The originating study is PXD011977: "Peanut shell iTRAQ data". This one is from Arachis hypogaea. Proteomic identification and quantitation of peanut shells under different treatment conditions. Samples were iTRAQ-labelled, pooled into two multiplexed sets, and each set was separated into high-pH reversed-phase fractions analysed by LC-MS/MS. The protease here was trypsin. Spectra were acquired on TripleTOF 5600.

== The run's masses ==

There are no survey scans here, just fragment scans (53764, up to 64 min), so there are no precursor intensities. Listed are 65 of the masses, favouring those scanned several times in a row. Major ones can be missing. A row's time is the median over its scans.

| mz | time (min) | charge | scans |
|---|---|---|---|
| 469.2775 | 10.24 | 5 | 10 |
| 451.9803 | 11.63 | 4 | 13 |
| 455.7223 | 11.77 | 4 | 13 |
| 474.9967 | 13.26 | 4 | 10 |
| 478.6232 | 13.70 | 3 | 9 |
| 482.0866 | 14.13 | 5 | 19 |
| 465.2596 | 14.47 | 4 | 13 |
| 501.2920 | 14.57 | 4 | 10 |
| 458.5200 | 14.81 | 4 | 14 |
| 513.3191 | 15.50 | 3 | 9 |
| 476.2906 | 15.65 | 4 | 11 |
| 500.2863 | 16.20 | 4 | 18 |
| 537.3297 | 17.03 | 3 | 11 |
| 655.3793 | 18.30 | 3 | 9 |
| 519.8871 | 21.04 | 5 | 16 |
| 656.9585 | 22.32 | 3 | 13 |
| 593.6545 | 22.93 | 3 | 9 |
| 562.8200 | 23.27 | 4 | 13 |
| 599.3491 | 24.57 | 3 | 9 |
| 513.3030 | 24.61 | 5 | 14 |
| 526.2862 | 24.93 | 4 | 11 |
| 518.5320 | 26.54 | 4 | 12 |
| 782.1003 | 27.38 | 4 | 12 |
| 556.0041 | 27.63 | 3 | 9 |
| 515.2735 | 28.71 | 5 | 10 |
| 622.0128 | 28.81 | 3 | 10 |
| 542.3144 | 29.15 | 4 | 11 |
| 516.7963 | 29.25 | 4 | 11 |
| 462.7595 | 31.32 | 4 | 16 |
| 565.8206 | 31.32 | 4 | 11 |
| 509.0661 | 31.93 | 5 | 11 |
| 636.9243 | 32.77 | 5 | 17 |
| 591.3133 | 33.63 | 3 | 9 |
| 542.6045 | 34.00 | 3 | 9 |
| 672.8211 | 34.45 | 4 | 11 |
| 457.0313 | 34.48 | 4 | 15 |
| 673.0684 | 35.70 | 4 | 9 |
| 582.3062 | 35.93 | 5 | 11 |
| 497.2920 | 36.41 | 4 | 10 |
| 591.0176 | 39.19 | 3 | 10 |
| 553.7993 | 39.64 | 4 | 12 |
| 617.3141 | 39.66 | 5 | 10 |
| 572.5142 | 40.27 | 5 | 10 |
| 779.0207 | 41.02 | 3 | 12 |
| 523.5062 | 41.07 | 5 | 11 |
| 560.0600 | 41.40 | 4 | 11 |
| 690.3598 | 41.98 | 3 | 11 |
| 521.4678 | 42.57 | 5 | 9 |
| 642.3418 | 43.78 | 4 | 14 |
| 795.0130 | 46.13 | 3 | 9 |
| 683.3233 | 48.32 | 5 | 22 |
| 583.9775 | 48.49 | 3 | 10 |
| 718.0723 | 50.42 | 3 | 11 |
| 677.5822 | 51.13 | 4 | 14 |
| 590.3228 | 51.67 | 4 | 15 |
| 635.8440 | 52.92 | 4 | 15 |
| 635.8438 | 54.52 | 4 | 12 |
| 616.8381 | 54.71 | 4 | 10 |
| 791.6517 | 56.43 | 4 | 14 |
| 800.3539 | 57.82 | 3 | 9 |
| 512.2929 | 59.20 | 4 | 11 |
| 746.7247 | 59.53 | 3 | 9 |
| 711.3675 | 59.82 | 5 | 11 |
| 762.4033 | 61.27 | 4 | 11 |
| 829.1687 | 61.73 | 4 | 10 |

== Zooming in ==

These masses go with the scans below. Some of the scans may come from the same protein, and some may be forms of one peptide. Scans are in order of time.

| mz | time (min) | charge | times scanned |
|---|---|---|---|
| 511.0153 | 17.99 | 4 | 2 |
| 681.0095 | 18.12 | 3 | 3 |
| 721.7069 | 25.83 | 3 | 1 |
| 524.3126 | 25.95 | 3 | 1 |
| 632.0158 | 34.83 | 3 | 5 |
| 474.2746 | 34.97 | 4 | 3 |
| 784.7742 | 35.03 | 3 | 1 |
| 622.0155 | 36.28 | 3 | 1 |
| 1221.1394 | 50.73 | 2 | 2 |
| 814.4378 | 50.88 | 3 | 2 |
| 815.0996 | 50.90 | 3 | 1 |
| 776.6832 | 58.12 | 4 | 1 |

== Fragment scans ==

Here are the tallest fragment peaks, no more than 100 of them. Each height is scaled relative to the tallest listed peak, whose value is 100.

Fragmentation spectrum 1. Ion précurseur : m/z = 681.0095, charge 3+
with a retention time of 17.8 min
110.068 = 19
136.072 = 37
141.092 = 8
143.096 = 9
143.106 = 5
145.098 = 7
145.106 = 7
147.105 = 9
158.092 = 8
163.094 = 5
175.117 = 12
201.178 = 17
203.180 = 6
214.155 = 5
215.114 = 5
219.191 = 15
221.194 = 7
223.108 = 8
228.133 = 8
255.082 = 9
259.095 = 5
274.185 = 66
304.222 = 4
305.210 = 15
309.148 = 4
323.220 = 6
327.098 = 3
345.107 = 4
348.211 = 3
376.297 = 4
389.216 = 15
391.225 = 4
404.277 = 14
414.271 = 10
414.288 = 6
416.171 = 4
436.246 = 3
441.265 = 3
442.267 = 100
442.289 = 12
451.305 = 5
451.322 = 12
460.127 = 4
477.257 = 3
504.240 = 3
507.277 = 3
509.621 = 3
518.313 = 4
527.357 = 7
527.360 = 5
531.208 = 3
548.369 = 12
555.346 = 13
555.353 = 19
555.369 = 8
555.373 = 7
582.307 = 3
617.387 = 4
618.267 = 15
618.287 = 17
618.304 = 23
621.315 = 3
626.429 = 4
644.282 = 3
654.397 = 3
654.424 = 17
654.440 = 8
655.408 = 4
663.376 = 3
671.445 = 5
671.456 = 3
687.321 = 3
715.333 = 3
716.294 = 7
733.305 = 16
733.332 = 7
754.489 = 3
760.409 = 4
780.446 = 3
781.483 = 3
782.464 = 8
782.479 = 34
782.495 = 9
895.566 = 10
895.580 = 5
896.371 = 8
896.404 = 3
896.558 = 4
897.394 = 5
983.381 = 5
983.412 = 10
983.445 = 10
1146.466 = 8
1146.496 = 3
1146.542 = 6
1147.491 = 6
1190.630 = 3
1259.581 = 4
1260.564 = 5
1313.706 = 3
Annotation: 442.267 b1 | 274.185 y2 | 782.479 b4 | 555.353 b2 | 654.424 b3 | 618.287 y6 | 733.305 y7 | 305.210 intact tag | 389.216 y3 | 175.117 y1 | 895.566 b5 | 414.271 a1 | 983.412 y9 | 1146.466 y10 | 896.371 y8 | 158.092 y1-NH3 | 228.133 int(VQ) | 716.294 y7-NH3 | 527.360 a2 | 626.429 a3 | 760.409 b11-H2O 2+ | 754.489 a4 | 504.240 y4
Proposed peptide: (itraq8)-HIVQIYSYN(deam)GGDDVR
Match confidence: 99%
Protein: Protein TOPLESS (Ahy_B09g094662, A0A444XBW4)

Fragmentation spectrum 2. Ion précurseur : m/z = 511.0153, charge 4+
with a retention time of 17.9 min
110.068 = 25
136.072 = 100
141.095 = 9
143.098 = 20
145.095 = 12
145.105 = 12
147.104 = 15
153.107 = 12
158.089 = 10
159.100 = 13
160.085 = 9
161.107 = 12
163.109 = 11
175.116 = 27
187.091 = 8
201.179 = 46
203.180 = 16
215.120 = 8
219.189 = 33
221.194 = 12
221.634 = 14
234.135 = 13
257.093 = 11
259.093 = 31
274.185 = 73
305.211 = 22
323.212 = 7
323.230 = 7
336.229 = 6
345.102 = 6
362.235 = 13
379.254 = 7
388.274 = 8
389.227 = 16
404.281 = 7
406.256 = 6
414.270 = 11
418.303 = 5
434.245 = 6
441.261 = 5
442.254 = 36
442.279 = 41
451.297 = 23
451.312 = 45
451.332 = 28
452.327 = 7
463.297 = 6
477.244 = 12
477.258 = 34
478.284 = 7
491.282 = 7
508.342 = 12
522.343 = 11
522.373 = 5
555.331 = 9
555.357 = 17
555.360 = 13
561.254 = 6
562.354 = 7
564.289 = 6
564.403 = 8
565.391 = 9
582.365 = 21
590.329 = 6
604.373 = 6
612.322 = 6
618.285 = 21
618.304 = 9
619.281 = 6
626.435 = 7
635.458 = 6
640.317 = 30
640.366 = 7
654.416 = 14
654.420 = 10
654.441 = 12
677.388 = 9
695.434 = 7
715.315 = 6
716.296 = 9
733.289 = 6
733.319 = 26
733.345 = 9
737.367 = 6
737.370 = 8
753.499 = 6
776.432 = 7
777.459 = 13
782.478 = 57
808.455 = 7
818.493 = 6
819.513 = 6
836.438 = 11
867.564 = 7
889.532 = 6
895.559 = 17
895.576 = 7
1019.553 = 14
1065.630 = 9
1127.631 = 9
The same neutral mass as scan 1, in a different charge state and at about the same time. Recurring here: that scan's b2, b3, b4, b5, y1, y2, y6 and y7.
Annotation: 274.185 y2 | 782.478 b4 | 442.279 b1 | 175.116 y1 | 733.319 y7 | 110.068 imm. H | 305.211 intact tag | 618.285 y6 | 895.559 b5 | 555.357 b2 | 221.634 b1 2+ | 414.270 a1 | 158.089 y1-NH3 | 654.420 b3 | 716.296 y7-NH3 | 1127.631 b7-H2O | 626.435 a3 | 867.564 a5 | 345.102 int(N(deam)GGD) | 715.315 y7-H2O | 561.254 y5
Proposed peptide: (itraq8)-HIVQIYSYN(deam)GGDDVR
Match confidence: 75%
Not ruled out: (itraq8)-HIVQIYSYNGGDDVR with an M+1 precursor (confidence 15%)
Either deamidation, or the instrument picked a heavier isotope.
Protein: Protein TOPLESS (Ahy_B09g094662, A0A444XBW4)

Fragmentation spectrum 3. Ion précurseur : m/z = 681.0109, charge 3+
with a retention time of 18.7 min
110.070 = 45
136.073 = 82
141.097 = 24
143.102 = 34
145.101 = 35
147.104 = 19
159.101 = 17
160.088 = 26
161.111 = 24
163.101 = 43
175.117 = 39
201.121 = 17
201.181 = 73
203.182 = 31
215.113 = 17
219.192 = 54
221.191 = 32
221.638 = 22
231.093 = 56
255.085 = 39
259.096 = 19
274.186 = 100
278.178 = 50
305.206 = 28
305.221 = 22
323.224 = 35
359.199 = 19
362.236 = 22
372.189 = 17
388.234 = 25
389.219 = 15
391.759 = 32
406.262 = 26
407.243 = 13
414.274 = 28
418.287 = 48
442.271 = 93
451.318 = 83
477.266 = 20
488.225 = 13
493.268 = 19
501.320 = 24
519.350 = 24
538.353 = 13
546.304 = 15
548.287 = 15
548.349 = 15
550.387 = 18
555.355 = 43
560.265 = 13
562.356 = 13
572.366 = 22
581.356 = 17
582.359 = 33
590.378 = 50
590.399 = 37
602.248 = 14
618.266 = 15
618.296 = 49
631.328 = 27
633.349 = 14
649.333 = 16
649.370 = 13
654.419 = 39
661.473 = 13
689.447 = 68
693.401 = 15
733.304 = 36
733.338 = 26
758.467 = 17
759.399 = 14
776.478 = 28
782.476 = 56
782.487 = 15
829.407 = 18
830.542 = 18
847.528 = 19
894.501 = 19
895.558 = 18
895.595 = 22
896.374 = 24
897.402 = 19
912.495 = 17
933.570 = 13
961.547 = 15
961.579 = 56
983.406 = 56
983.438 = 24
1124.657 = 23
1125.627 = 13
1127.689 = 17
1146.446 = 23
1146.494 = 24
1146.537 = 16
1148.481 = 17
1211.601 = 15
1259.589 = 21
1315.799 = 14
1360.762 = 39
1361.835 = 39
Same precursor as scan 1. Recurring here: scan 1's b5, y1, y2, y3, y6, y7, y8 and y9.
Annotation: 274.186 y2 | 442.271 b1 | 983.406 y9 | 278.178 b2 2+ | 618.296 y6 | 110.070 imm. H | 555.355 b2 | 175.117 y1 | 654.419 b3 | 733.304 y7 | 414.274 a1 | 896.374 y8 | 221.638 b1 2+ | 895.558 b5 | 372.189 y3-NH3 | 782.487 b4 | 389.219 y3
Proposed peptide: (itraq8)-HIVQIYSYN(deam)GGDDVR
Match confidence: 80%
Protein: Protein TOPLESS (Ahy_B09g094662, A0A444XBW4), if the peptide is right

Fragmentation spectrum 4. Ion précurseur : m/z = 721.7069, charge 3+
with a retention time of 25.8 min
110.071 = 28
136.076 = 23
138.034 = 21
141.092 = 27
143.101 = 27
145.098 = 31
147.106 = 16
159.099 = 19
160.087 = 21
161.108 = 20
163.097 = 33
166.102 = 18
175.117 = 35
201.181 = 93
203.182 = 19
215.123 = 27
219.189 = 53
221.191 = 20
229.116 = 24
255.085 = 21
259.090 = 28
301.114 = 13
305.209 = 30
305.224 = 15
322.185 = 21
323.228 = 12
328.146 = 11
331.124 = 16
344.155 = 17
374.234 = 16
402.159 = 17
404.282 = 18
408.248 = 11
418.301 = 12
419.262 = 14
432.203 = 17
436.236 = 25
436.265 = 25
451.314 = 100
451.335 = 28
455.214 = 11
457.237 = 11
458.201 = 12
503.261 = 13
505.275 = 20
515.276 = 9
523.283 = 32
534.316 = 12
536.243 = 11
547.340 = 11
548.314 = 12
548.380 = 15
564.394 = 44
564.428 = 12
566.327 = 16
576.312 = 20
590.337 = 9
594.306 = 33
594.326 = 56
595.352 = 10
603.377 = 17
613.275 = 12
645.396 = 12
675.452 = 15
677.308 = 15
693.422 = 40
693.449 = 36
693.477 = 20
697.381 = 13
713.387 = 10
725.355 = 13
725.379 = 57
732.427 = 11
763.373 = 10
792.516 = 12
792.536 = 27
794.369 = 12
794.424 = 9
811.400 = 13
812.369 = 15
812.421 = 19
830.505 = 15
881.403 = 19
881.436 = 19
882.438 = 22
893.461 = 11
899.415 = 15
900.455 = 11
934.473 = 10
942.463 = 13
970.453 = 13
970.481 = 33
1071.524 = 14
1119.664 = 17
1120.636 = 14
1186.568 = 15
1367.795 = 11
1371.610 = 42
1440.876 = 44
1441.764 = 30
Annotation: 451.314 y1 | 594.326 b3 | 564.394 y2 | 1371.610 b11 | 693.449 y3 | 523.283 b2 | 305.209 intact tag | 505.275 b2-H2O | 576.312 b3-H2O | 812.421 y13-NH3 2+ | 881.403 b6-H2O | 402.159 int(ATDN) | 566.327 a3 | 331.124 int(TDN) | 899.415 b6 | 1071.524 b8 | 725.355 b4 | 970.453 b7 | 301.114 int(DNA) | 942.463 a7 | 794.369 b5-H2O | 792.516 y4 | 408.248 a1
Proposed peptide: (itraq8)-MSAMSSATDNAVELK(itraq8)
Match confidence: 99%
Protein: F-ATPase gamma subunit (Ahy_A04g021217, A0A445DJL9)

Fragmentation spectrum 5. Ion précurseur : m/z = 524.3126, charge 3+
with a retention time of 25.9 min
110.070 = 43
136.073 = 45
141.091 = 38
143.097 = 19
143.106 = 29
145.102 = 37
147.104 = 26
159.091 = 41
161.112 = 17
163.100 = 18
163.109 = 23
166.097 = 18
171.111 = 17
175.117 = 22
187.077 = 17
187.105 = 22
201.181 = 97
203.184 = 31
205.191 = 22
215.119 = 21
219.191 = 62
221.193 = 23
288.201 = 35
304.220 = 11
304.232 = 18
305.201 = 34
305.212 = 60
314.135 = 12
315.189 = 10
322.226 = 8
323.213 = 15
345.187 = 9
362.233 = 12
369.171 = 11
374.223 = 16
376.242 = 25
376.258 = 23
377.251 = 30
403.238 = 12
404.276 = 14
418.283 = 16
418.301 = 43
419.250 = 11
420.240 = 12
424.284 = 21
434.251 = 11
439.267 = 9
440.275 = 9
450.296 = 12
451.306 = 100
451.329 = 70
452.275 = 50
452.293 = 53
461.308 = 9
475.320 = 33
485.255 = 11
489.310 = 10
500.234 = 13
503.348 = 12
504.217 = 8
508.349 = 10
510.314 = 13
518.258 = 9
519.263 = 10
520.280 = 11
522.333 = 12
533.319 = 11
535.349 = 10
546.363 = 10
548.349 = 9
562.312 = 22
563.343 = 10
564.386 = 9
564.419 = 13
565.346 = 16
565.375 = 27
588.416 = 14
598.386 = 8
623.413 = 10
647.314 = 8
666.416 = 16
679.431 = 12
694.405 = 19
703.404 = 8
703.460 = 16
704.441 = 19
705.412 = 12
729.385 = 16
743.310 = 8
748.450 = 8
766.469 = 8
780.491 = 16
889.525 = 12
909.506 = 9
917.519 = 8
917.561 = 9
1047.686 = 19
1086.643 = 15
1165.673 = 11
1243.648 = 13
Annotation: 305.212 intact tag | 452.275 b1 | 565.375 b2 | 424.284 a1 | 694.405 b3 | 666.416 a3 | 780.491 y4 | 679.431 y3 | 439.267 y5 2+
Proposed peptide: (itraq8)-FLEPTDIK(itraq8)
Match confidence: 45%
Protein: Phosphatidylinositol-glycan biosynthesis class X protein (Ahy_A06g030659, A0A445CWY4), if the peptide is right

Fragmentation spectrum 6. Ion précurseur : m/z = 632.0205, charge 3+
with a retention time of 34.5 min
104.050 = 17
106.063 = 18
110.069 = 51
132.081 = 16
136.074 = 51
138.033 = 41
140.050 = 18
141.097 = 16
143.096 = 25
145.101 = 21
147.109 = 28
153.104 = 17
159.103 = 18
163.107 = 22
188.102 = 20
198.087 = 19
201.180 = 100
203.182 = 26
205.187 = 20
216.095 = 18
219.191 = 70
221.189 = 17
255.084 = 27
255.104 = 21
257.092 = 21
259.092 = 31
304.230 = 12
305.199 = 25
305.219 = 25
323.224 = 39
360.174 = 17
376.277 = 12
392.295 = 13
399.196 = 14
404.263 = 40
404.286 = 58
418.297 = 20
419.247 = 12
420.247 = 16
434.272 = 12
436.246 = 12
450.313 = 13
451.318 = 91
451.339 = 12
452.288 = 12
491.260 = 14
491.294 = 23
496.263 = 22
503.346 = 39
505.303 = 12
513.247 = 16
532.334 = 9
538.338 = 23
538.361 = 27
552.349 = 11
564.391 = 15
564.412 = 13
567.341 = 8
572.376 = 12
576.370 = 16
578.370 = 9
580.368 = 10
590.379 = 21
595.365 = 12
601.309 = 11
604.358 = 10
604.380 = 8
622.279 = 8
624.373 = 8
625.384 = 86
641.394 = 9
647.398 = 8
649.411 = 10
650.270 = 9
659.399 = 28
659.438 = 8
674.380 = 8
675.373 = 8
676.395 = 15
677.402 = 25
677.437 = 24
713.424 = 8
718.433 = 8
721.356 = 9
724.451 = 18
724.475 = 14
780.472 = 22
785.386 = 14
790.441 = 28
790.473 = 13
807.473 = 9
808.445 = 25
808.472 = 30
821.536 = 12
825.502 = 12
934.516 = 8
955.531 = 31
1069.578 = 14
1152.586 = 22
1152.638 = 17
Annotation: 451.318 y1 | 625.384 y3 | 404.286 b1 | 503.346 b2 | 955.531 b6 | 808.472 y5-NH3 | 790.441 b5-H2O | 659.399 b4-H2O | 808.445 b5 | 677.402 b4 | 1152.586 b8-H2O | 590.379 b3 | 724.451 y4 | 104.050 imm. M | 1069.578 b7 | 825.502 y5 | 572.376 b3-H2O | 807.473 y5-H2O
Proposed peptide: (itraq8)-VVSSMFNTVSSK(itraq8)
Match confidence: 99%
Protein: UDP-glucose 6-dehydrogenase (Ahy_A04g017558, A0A445DBF2)

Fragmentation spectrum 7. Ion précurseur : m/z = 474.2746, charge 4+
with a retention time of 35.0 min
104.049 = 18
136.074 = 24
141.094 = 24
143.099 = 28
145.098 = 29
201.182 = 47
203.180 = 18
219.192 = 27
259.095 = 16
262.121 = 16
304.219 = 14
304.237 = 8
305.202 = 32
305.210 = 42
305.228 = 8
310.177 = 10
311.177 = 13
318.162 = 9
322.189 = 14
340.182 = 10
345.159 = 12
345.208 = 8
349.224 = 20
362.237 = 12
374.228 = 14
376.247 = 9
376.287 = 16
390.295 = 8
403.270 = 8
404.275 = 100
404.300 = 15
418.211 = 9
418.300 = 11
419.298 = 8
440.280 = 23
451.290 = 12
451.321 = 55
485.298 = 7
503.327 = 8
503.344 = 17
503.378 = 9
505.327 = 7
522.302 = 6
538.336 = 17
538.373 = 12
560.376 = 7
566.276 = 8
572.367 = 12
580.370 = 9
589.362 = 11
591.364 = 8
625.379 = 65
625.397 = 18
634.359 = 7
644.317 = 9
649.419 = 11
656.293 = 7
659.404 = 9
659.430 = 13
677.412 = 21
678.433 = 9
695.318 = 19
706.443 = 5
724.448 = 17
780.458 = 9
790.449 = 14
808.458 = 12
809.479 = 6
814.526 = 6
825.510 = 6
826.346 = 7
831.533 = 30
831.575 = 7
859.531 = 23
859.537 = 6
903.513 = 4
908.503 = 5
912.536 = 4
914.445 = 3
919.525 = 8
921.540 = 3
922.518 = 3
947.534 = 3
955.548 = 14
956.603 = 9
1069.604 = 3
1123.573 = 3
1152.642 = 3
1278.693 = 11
The same neutral mass as scan 6, in a different charge state and at about the same time. Recurring here: that scan's b1, b2, b4, b5, y1, y3, y4 and y5.
Annotation: 404.275 b1 | 625.379 y3 | 451.321 y1 | 305.210 intact tag | 677.412 b4 | 724.448 y4 | 503.344 b2 | 376.287 a1 | 790.449 b5-H2O | 572.367 b3-H2O | 808.458 b5 | 649.419 a4 | 780.458 a5 | 659.404 b4-H2O | 825.510 y5 | 706.443 y4-H2O | 1069.604 y7-NH3 | 921.540 y6-H2O | 922.518 y6-NH3 | 947.534 precursor 2+
Proposed peptide: (itraq8)-VVSSMFNTVSSK(itraq8)
Match confidence: 99%
Protein: UDP-glucose 6-dehydrogenase (Ahy_A04g017558, A0A445DBF2)

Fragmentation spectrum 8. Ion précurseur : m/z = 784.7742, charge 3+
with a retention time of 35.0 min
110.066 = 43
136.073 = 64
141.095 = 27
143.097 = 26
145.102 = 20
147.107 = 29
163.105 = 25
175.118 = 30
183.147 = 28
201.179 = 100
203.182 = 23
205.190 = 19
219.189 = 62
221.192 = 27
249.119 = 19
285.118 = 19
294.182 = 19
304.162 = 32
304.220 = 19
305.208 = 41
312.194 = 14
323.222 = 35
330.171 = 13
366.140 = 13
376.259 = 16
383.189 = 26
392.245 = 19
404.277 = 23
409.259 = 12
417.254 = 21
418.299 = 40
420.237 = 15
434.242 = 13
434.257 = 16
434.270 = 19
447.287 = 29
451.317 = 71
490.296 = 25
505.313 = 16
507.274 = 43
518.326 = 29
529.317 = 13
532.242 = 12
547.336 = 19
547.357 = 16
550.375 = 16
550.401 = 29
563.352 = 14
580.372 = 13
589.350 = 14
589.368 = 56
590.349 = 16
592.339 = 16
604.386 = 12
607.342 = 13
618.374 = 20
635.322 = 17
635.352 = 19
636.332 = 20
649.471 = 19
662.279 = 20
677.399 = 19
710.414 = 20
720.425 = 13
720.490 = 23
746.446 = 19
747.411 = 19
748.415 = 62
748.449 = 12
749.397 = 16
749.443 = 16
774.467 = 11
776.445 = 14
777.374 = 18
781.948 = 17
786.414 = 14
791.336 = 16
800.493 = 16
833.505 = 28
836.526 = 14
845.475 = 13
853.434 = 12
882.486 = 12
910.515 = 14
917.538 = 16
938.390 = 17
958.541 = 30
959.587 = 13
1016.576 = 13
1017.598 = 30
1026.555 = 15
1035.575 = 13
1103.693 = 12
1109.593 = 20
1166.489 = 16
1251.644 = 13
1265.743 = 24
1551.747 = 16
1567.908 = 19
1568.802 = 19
Annotation: 451.317 y1 | 136.073 imm. Y | 748.415 b4 | 507.274 b2 | 958.541 b6 | 720.490 y4 | 392.245 b1 | 635.322 b3 | 607.342 a3 | 845.475 b5 | 409.259 y5-H2O 2+
Proposed peptide: (itraq8)-SDQLPIYEPGLDAVVK(itraq8)
Match confidence: 99%
Protein: UDP-glucose 6-dehydrogenase (Ahy_A04g017558, A0A445DBF2)

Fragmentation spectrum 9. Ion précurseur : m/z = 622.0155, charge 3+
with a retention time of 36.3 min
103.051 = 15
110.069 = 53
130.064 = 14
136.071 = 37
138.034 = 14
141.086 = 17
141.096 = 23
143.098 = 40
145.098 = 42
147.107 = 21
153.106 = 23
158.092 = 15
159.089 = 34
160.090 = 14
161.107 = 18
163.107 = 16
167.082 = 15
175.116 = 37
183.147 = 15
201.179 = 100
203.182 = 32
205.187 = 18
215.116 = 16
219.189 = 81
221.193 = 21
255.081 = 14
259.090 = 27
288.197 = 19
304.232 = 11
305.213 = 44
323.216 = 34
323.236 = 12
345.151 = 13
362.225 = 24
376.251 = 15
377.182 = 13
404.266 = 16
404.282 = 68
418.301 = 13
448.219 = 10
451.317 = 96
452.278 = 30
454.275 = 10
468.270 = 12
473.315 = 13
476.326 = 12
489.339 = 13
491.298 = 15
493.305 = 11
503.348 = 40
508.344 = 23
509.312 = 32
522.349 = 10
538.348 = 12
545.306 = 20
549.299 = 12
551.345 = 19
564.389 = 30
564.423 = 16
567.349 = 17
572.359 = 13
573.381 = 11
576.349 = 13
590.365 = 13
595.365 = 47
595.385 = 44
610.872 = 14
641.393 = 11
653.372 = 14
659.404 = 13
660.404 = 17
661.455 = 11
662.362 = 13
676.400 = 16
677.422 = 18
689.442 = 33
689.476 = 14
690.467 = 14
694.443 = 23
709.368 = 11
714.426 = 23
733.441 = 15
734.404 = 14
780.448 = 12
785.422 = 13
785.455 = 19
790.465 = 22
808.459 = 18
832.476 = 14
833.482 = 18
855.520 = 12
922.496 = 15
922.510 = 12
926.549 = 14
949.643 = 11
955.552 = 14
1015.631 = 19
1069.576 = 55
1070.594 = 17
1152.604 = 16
Annotation: 451.317 y1 | 404.282 b1 | 1069.576 b7 | 595.365 y3 | 305.213 intact tag | 503.348 b2 | 508.344 y2 | 694.443 y4 | 677.422 b4 | 808.459 b5 | 1152.604 b8-H2O | 659.404 b4-H2O
Proposed peptide: (itraq8)-VVSSMFNTVSGK(itraq8)
Match confidence: 99%
Protein: a variant or close relative of UDP-glucose 6-dehydrogenase (Ahy_A04g017558, A0A445DBF2)

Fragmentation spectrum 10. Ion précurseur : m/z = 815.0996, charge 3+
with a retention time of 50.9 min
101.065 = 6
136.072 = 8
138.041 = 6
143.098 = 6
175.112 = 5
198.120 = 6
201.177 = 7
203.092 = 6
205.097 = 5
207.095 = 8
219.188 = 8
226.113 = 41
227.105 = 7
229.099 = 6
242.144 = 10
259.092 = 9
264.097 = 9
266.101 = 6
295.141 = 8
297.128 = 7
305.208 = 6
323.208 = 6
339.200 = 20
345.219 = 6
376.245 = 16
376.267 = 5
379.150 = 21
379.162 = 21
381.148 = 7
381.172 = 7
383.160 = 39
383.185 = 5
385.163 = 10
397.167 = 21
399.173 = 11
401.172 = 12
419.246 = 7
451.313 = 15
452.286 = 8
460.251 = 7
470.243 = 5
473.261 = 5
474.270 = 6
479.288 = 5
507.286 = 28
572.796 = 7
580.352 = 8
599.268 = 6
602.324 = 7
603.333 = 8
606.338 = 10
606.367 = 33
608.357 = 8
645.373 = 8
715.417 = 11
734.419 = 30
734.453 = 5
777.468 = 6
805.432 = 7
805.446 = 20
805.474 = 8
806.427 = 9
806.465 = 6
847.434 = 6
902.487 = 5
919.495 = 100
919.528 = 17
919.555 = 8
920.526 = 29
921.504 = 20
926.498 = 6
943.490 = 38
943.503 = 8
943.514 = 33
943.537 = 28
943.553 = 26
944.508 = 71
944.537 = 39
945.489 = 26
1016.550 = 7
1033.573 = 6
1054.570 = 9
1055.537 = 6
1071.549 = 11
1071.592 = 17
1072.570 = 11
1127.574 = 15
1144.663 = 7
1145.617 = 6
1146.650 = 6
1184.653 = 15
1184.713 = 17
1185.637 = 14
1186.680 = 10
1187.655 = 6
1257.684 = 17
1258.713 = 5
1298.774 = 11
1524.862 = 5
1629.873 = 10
Annotation: 919.495 b6 | 606.367 b3 | 734.419 b4 | 507.286 b2 | 805.446 b5 | 339.200 int(PQI) | 1257.684 b9 | 376.245 b1 | 1127.574 b8-NH3 | 1185.637 y10 | 715.417 y6 | 943.503 y8 | 603.333 y5 13C | 452.286 int(PQIL) | 602.324 y5 | 1016.550 b7 | 345.219 y3 | 1055.537 y9-NH3 | 474.270 y4 | 479.288 a2 | 470.243 int(PMLQ) | 902.487 b6-NH3
Proposed peptide: (itraq8)-AMVQANPQILQ(deam)PMLQELGR with an M+1 precursor
Match confidence: 75%
Not ruled out: (itraq8)-AMVQANPQ(deam)ILQPMLQELGR with an M+1 precursor (confidence 10%)
Protein: DNA repair protein RAD23 (Ahy_A04g017094, A0A445D9W3)

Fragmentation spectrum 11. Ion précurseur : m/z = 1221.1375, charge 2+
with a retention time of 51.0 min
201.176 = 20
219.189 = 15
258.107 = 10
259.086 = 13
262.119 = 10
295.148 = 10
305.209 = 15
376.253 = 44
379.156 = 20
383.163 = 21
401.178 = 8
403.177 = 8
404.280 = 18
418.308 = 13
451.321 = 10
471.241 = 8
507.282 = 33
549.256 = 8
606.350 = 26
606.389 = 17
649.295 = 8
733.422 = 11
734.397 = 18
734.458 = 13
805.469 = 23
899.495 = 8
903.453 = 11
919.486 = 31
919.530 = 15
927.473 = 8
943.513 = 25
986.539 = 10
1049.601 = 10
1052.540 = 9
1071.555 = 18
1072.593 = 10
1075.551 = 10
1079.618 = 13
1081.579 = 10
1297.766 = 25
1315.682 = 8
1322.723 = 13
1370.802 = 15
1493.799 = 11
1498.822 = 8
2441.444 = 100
Annotation: 376.253 b1 | 507.282 b2 | 919.486 b6 | 606.350 b3 | 943.513 y8 | 805.469 b5 | 1071.555 y9 | 305.209 intact tag | 1370.802 b10 | 1498.822 b11
Proposed peptide: (itraq8)-AMVQANPQILQPMLQELGR
Match confidence: 90%
Protein: DNA repair protein RAD23 (Ahy_A04g017094, A0A445D9W3)

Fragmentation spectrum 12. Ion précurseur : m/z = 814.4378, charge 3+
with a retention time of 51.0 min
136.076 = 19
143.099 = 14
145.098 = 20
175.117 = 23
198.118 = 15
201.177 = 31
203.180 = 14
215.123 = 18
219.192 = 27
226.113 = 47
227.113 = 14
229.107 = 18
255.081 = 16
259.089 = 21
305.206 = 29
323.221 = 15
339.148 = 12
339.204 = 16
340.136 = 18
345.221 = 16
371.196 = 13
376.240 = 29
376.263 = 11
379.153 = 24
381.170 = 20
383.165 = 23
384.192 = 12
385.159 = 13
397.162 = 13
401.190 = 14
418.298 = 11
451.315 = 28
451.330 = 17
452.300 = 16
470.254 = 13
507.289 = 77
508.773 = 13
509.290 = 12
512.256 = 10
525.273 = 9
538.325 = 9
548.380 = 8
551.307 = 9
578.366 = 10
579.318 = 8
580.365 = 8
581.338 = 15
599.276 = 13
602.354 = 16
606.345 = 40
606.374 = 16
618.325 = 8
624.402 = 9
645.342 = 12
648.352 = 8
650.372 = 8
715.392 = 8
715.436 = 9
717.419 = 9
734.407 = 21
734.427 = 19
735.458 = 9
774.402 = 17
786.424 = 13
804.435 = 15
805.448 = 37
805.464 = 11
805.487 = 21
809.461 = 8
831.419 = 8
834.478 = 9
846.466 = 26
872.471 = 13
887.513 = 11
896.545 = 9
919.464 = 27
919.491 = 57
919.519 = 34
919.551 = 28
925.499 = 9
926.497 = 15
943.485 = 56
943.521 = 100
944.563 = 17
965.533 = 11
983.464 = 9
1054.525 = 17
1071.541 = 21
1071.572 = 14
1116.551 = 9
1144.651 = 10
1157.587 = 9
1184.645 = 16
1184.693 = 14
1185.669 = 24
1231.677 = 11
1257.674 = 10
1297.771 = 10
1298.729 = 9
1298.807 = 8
Same neutral mass as scan 11, in a different charge state and at about the same time. Shared peaks include that scan's b2, b6, y8 and y9.
Annotation: 943.521 y8 | 507.289 b2 | 919.491 b6 | 805.448 b5 | 846.466 y7 | 175.117 y1 | 734.427 b4 | 1054.525 y9-NH3 | 345.221 y3 | 1184.645 y10 | 339.204 int(PQI) | 1071.572 y9 | 578.366 a3 | 1257.674 b9 | 925.499 y8-H2O
Proposed peptide: (itraq8)-AMVQANPQILQPMLQELGR
Match confidence: 99%
Protein: DNA repair protein RAD23 (Ahy_A04g017094, A0A445D9W3)

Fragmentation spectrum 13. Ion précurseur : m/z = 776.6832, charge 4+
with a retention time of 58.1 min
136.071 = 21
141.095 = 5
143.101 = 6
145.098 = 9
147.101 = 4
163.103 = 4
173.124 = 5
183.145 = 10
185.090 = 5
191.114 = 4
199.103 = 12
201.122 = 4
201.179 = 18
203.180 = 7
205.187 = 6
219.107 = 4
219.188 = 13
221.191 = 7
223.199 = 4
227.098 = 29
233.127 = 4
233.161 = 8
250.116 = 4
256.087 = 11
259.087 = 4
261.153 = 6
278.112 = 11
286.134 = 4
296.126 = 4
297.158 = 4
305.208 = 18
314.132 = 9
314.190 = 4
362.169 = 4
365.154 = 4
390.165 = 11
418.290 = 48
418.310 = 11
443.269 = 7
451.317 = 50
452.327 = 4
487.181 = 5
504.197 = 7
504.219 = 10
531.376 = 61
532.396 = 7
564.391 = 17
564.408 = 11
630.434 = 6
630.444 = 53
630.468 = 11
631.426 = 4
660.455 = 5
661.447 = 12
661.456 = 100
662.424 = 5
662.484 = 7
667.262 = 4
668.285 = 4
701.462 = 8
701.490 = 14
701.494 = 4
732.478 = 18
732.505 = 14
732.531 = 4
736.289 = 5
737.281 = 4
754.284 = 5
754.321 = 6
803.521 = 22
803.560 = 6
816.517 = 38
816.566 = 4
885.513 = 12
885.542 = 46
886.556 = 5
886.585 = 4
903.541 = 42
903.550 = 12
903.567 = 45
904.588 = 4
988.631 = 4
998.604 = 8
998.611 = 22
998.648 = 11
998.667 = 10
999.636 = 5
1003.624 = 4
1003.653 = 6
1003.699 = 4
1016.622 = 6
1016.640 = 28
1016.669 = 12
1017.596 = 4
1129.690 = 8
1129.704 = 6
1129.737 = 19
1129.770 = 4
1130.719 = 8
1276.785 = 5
Annotation: 661.456 y3 | 531.376 b2 | 630.444 b3 | 451.317 y1 | 418.290 b1 | 885.542 b6-H2O | 903.541 b6 | 816.517 b5 | 803.521 y5 | 998.611 b7-H2O | 701.490 b4 | 732.505 y4 | 278.112 int(YN) | 390.165 int(PEY) | 564.408 y2 | 314.132 int(SPE) | 1016.622 b7 | 1129.704 b8 | 1003.653 y7 | 1276.785 b9 | 185.090 int(SP) | 250.116 int(YN-CO) | 296.126 int(SPE-H2O) | 201.122 int(SI) | 988.631 a7
Proposed peptide: (itraq8)-ILVADSILFASPEYNYSIAAPLK(itraq8)
Match confidence: 99%
Protein: NAD(P)H dehydrogenase (quinone) (Ahy_A05g022130, A0A445CZQ9)

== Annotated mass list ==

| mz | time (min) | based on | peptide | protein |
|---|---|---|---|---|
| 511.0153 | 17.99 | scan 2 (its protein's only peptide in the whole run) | (itraq8)-HIVQIYSYN(deam)GGDDVR (uncertain) | Protein TOPLESS (A0A444XBW4) (rests on one peptide) |
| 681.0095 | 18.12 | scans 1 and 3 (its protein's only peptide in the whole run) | (itraq8)-HIVQIYSYN(deam)GGDDVR | Protein TOPLESS (A0A444XBW4) (rests on one peptide) |
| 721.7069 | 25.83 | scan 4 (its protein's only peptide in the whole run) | (itraq8)-MSAMSSATDNAVELK(itraq8) | F-ATPase gamma subunit (A0A445DJL9) (rests on one peptide) |
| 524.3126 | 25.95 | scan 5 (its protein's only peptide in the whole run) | (itraq8)-FLEPTDIK(itraq8) (only a guess) | Phosphatidylinositol-glycan biosynthesis class X protein (A0A445CWY4), if the peptide is right (rests on one peptide) |
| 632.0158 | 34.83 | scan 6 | (itraq8)-VVSSMFNTVSSK(itraq8) | UDP-glucose 6-dehydrogenase (A0A445DBF2) |
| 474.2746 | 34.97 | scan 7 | (itraq8)-VVSSMFNTVSSK(itraq8) | UDP-glucose 6-dehydrogenase (A0A445DBF2) |
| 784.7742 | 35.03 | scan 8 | (itraq8)-SDQLPIYEPGLDAVVK(itraq8) | UDP-glucose 6-dehydrogenase (A0A445DBF2) |
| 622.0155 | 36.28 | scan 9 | (itraq8)-VVSSMFNTVSGK(itraq8) | a variant or close relative of UDP-glucose 6-dehydrogenase (A0A445DBF2) |
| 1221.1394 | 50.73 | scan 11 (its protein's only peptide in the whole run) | (itraq8)-AMVQANPQILQPMLQELGR | DNA repair protein RAD23 (A0A445D9W3) (rests on one peptide) |
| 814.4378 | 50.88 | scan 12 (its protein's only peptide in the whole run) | (itraq8)-AMVQANPQILQPMLQELGR | DNA repair protein RAD23 (A0A445D9W3) (rests on one peptide) |
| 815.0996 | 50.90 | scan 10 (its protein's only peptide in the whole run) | (itraq8)-AMVQANPQILQ(deam)PMLQELGR with an M+1 precursor (uncertain) | DNA repair protein RAD23 (A0A445D9W3) (rests on one peptide) |
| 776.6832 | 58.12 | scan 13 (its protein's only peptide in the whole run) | (itraq8)-ILVADSILFASPEYNYSIAAPLK(itraq8) | NAD(P)H dehydrogenase (quinone) (A0A445CZQ9) (rests on one peptide) |

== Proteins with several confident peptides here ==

- Scans 6, 7, 8 and 9: 3 peptides of UDP-glucose 6-dehydrogenase (Ahy_A04g017558, A0A445DBF2) or of its close relatives.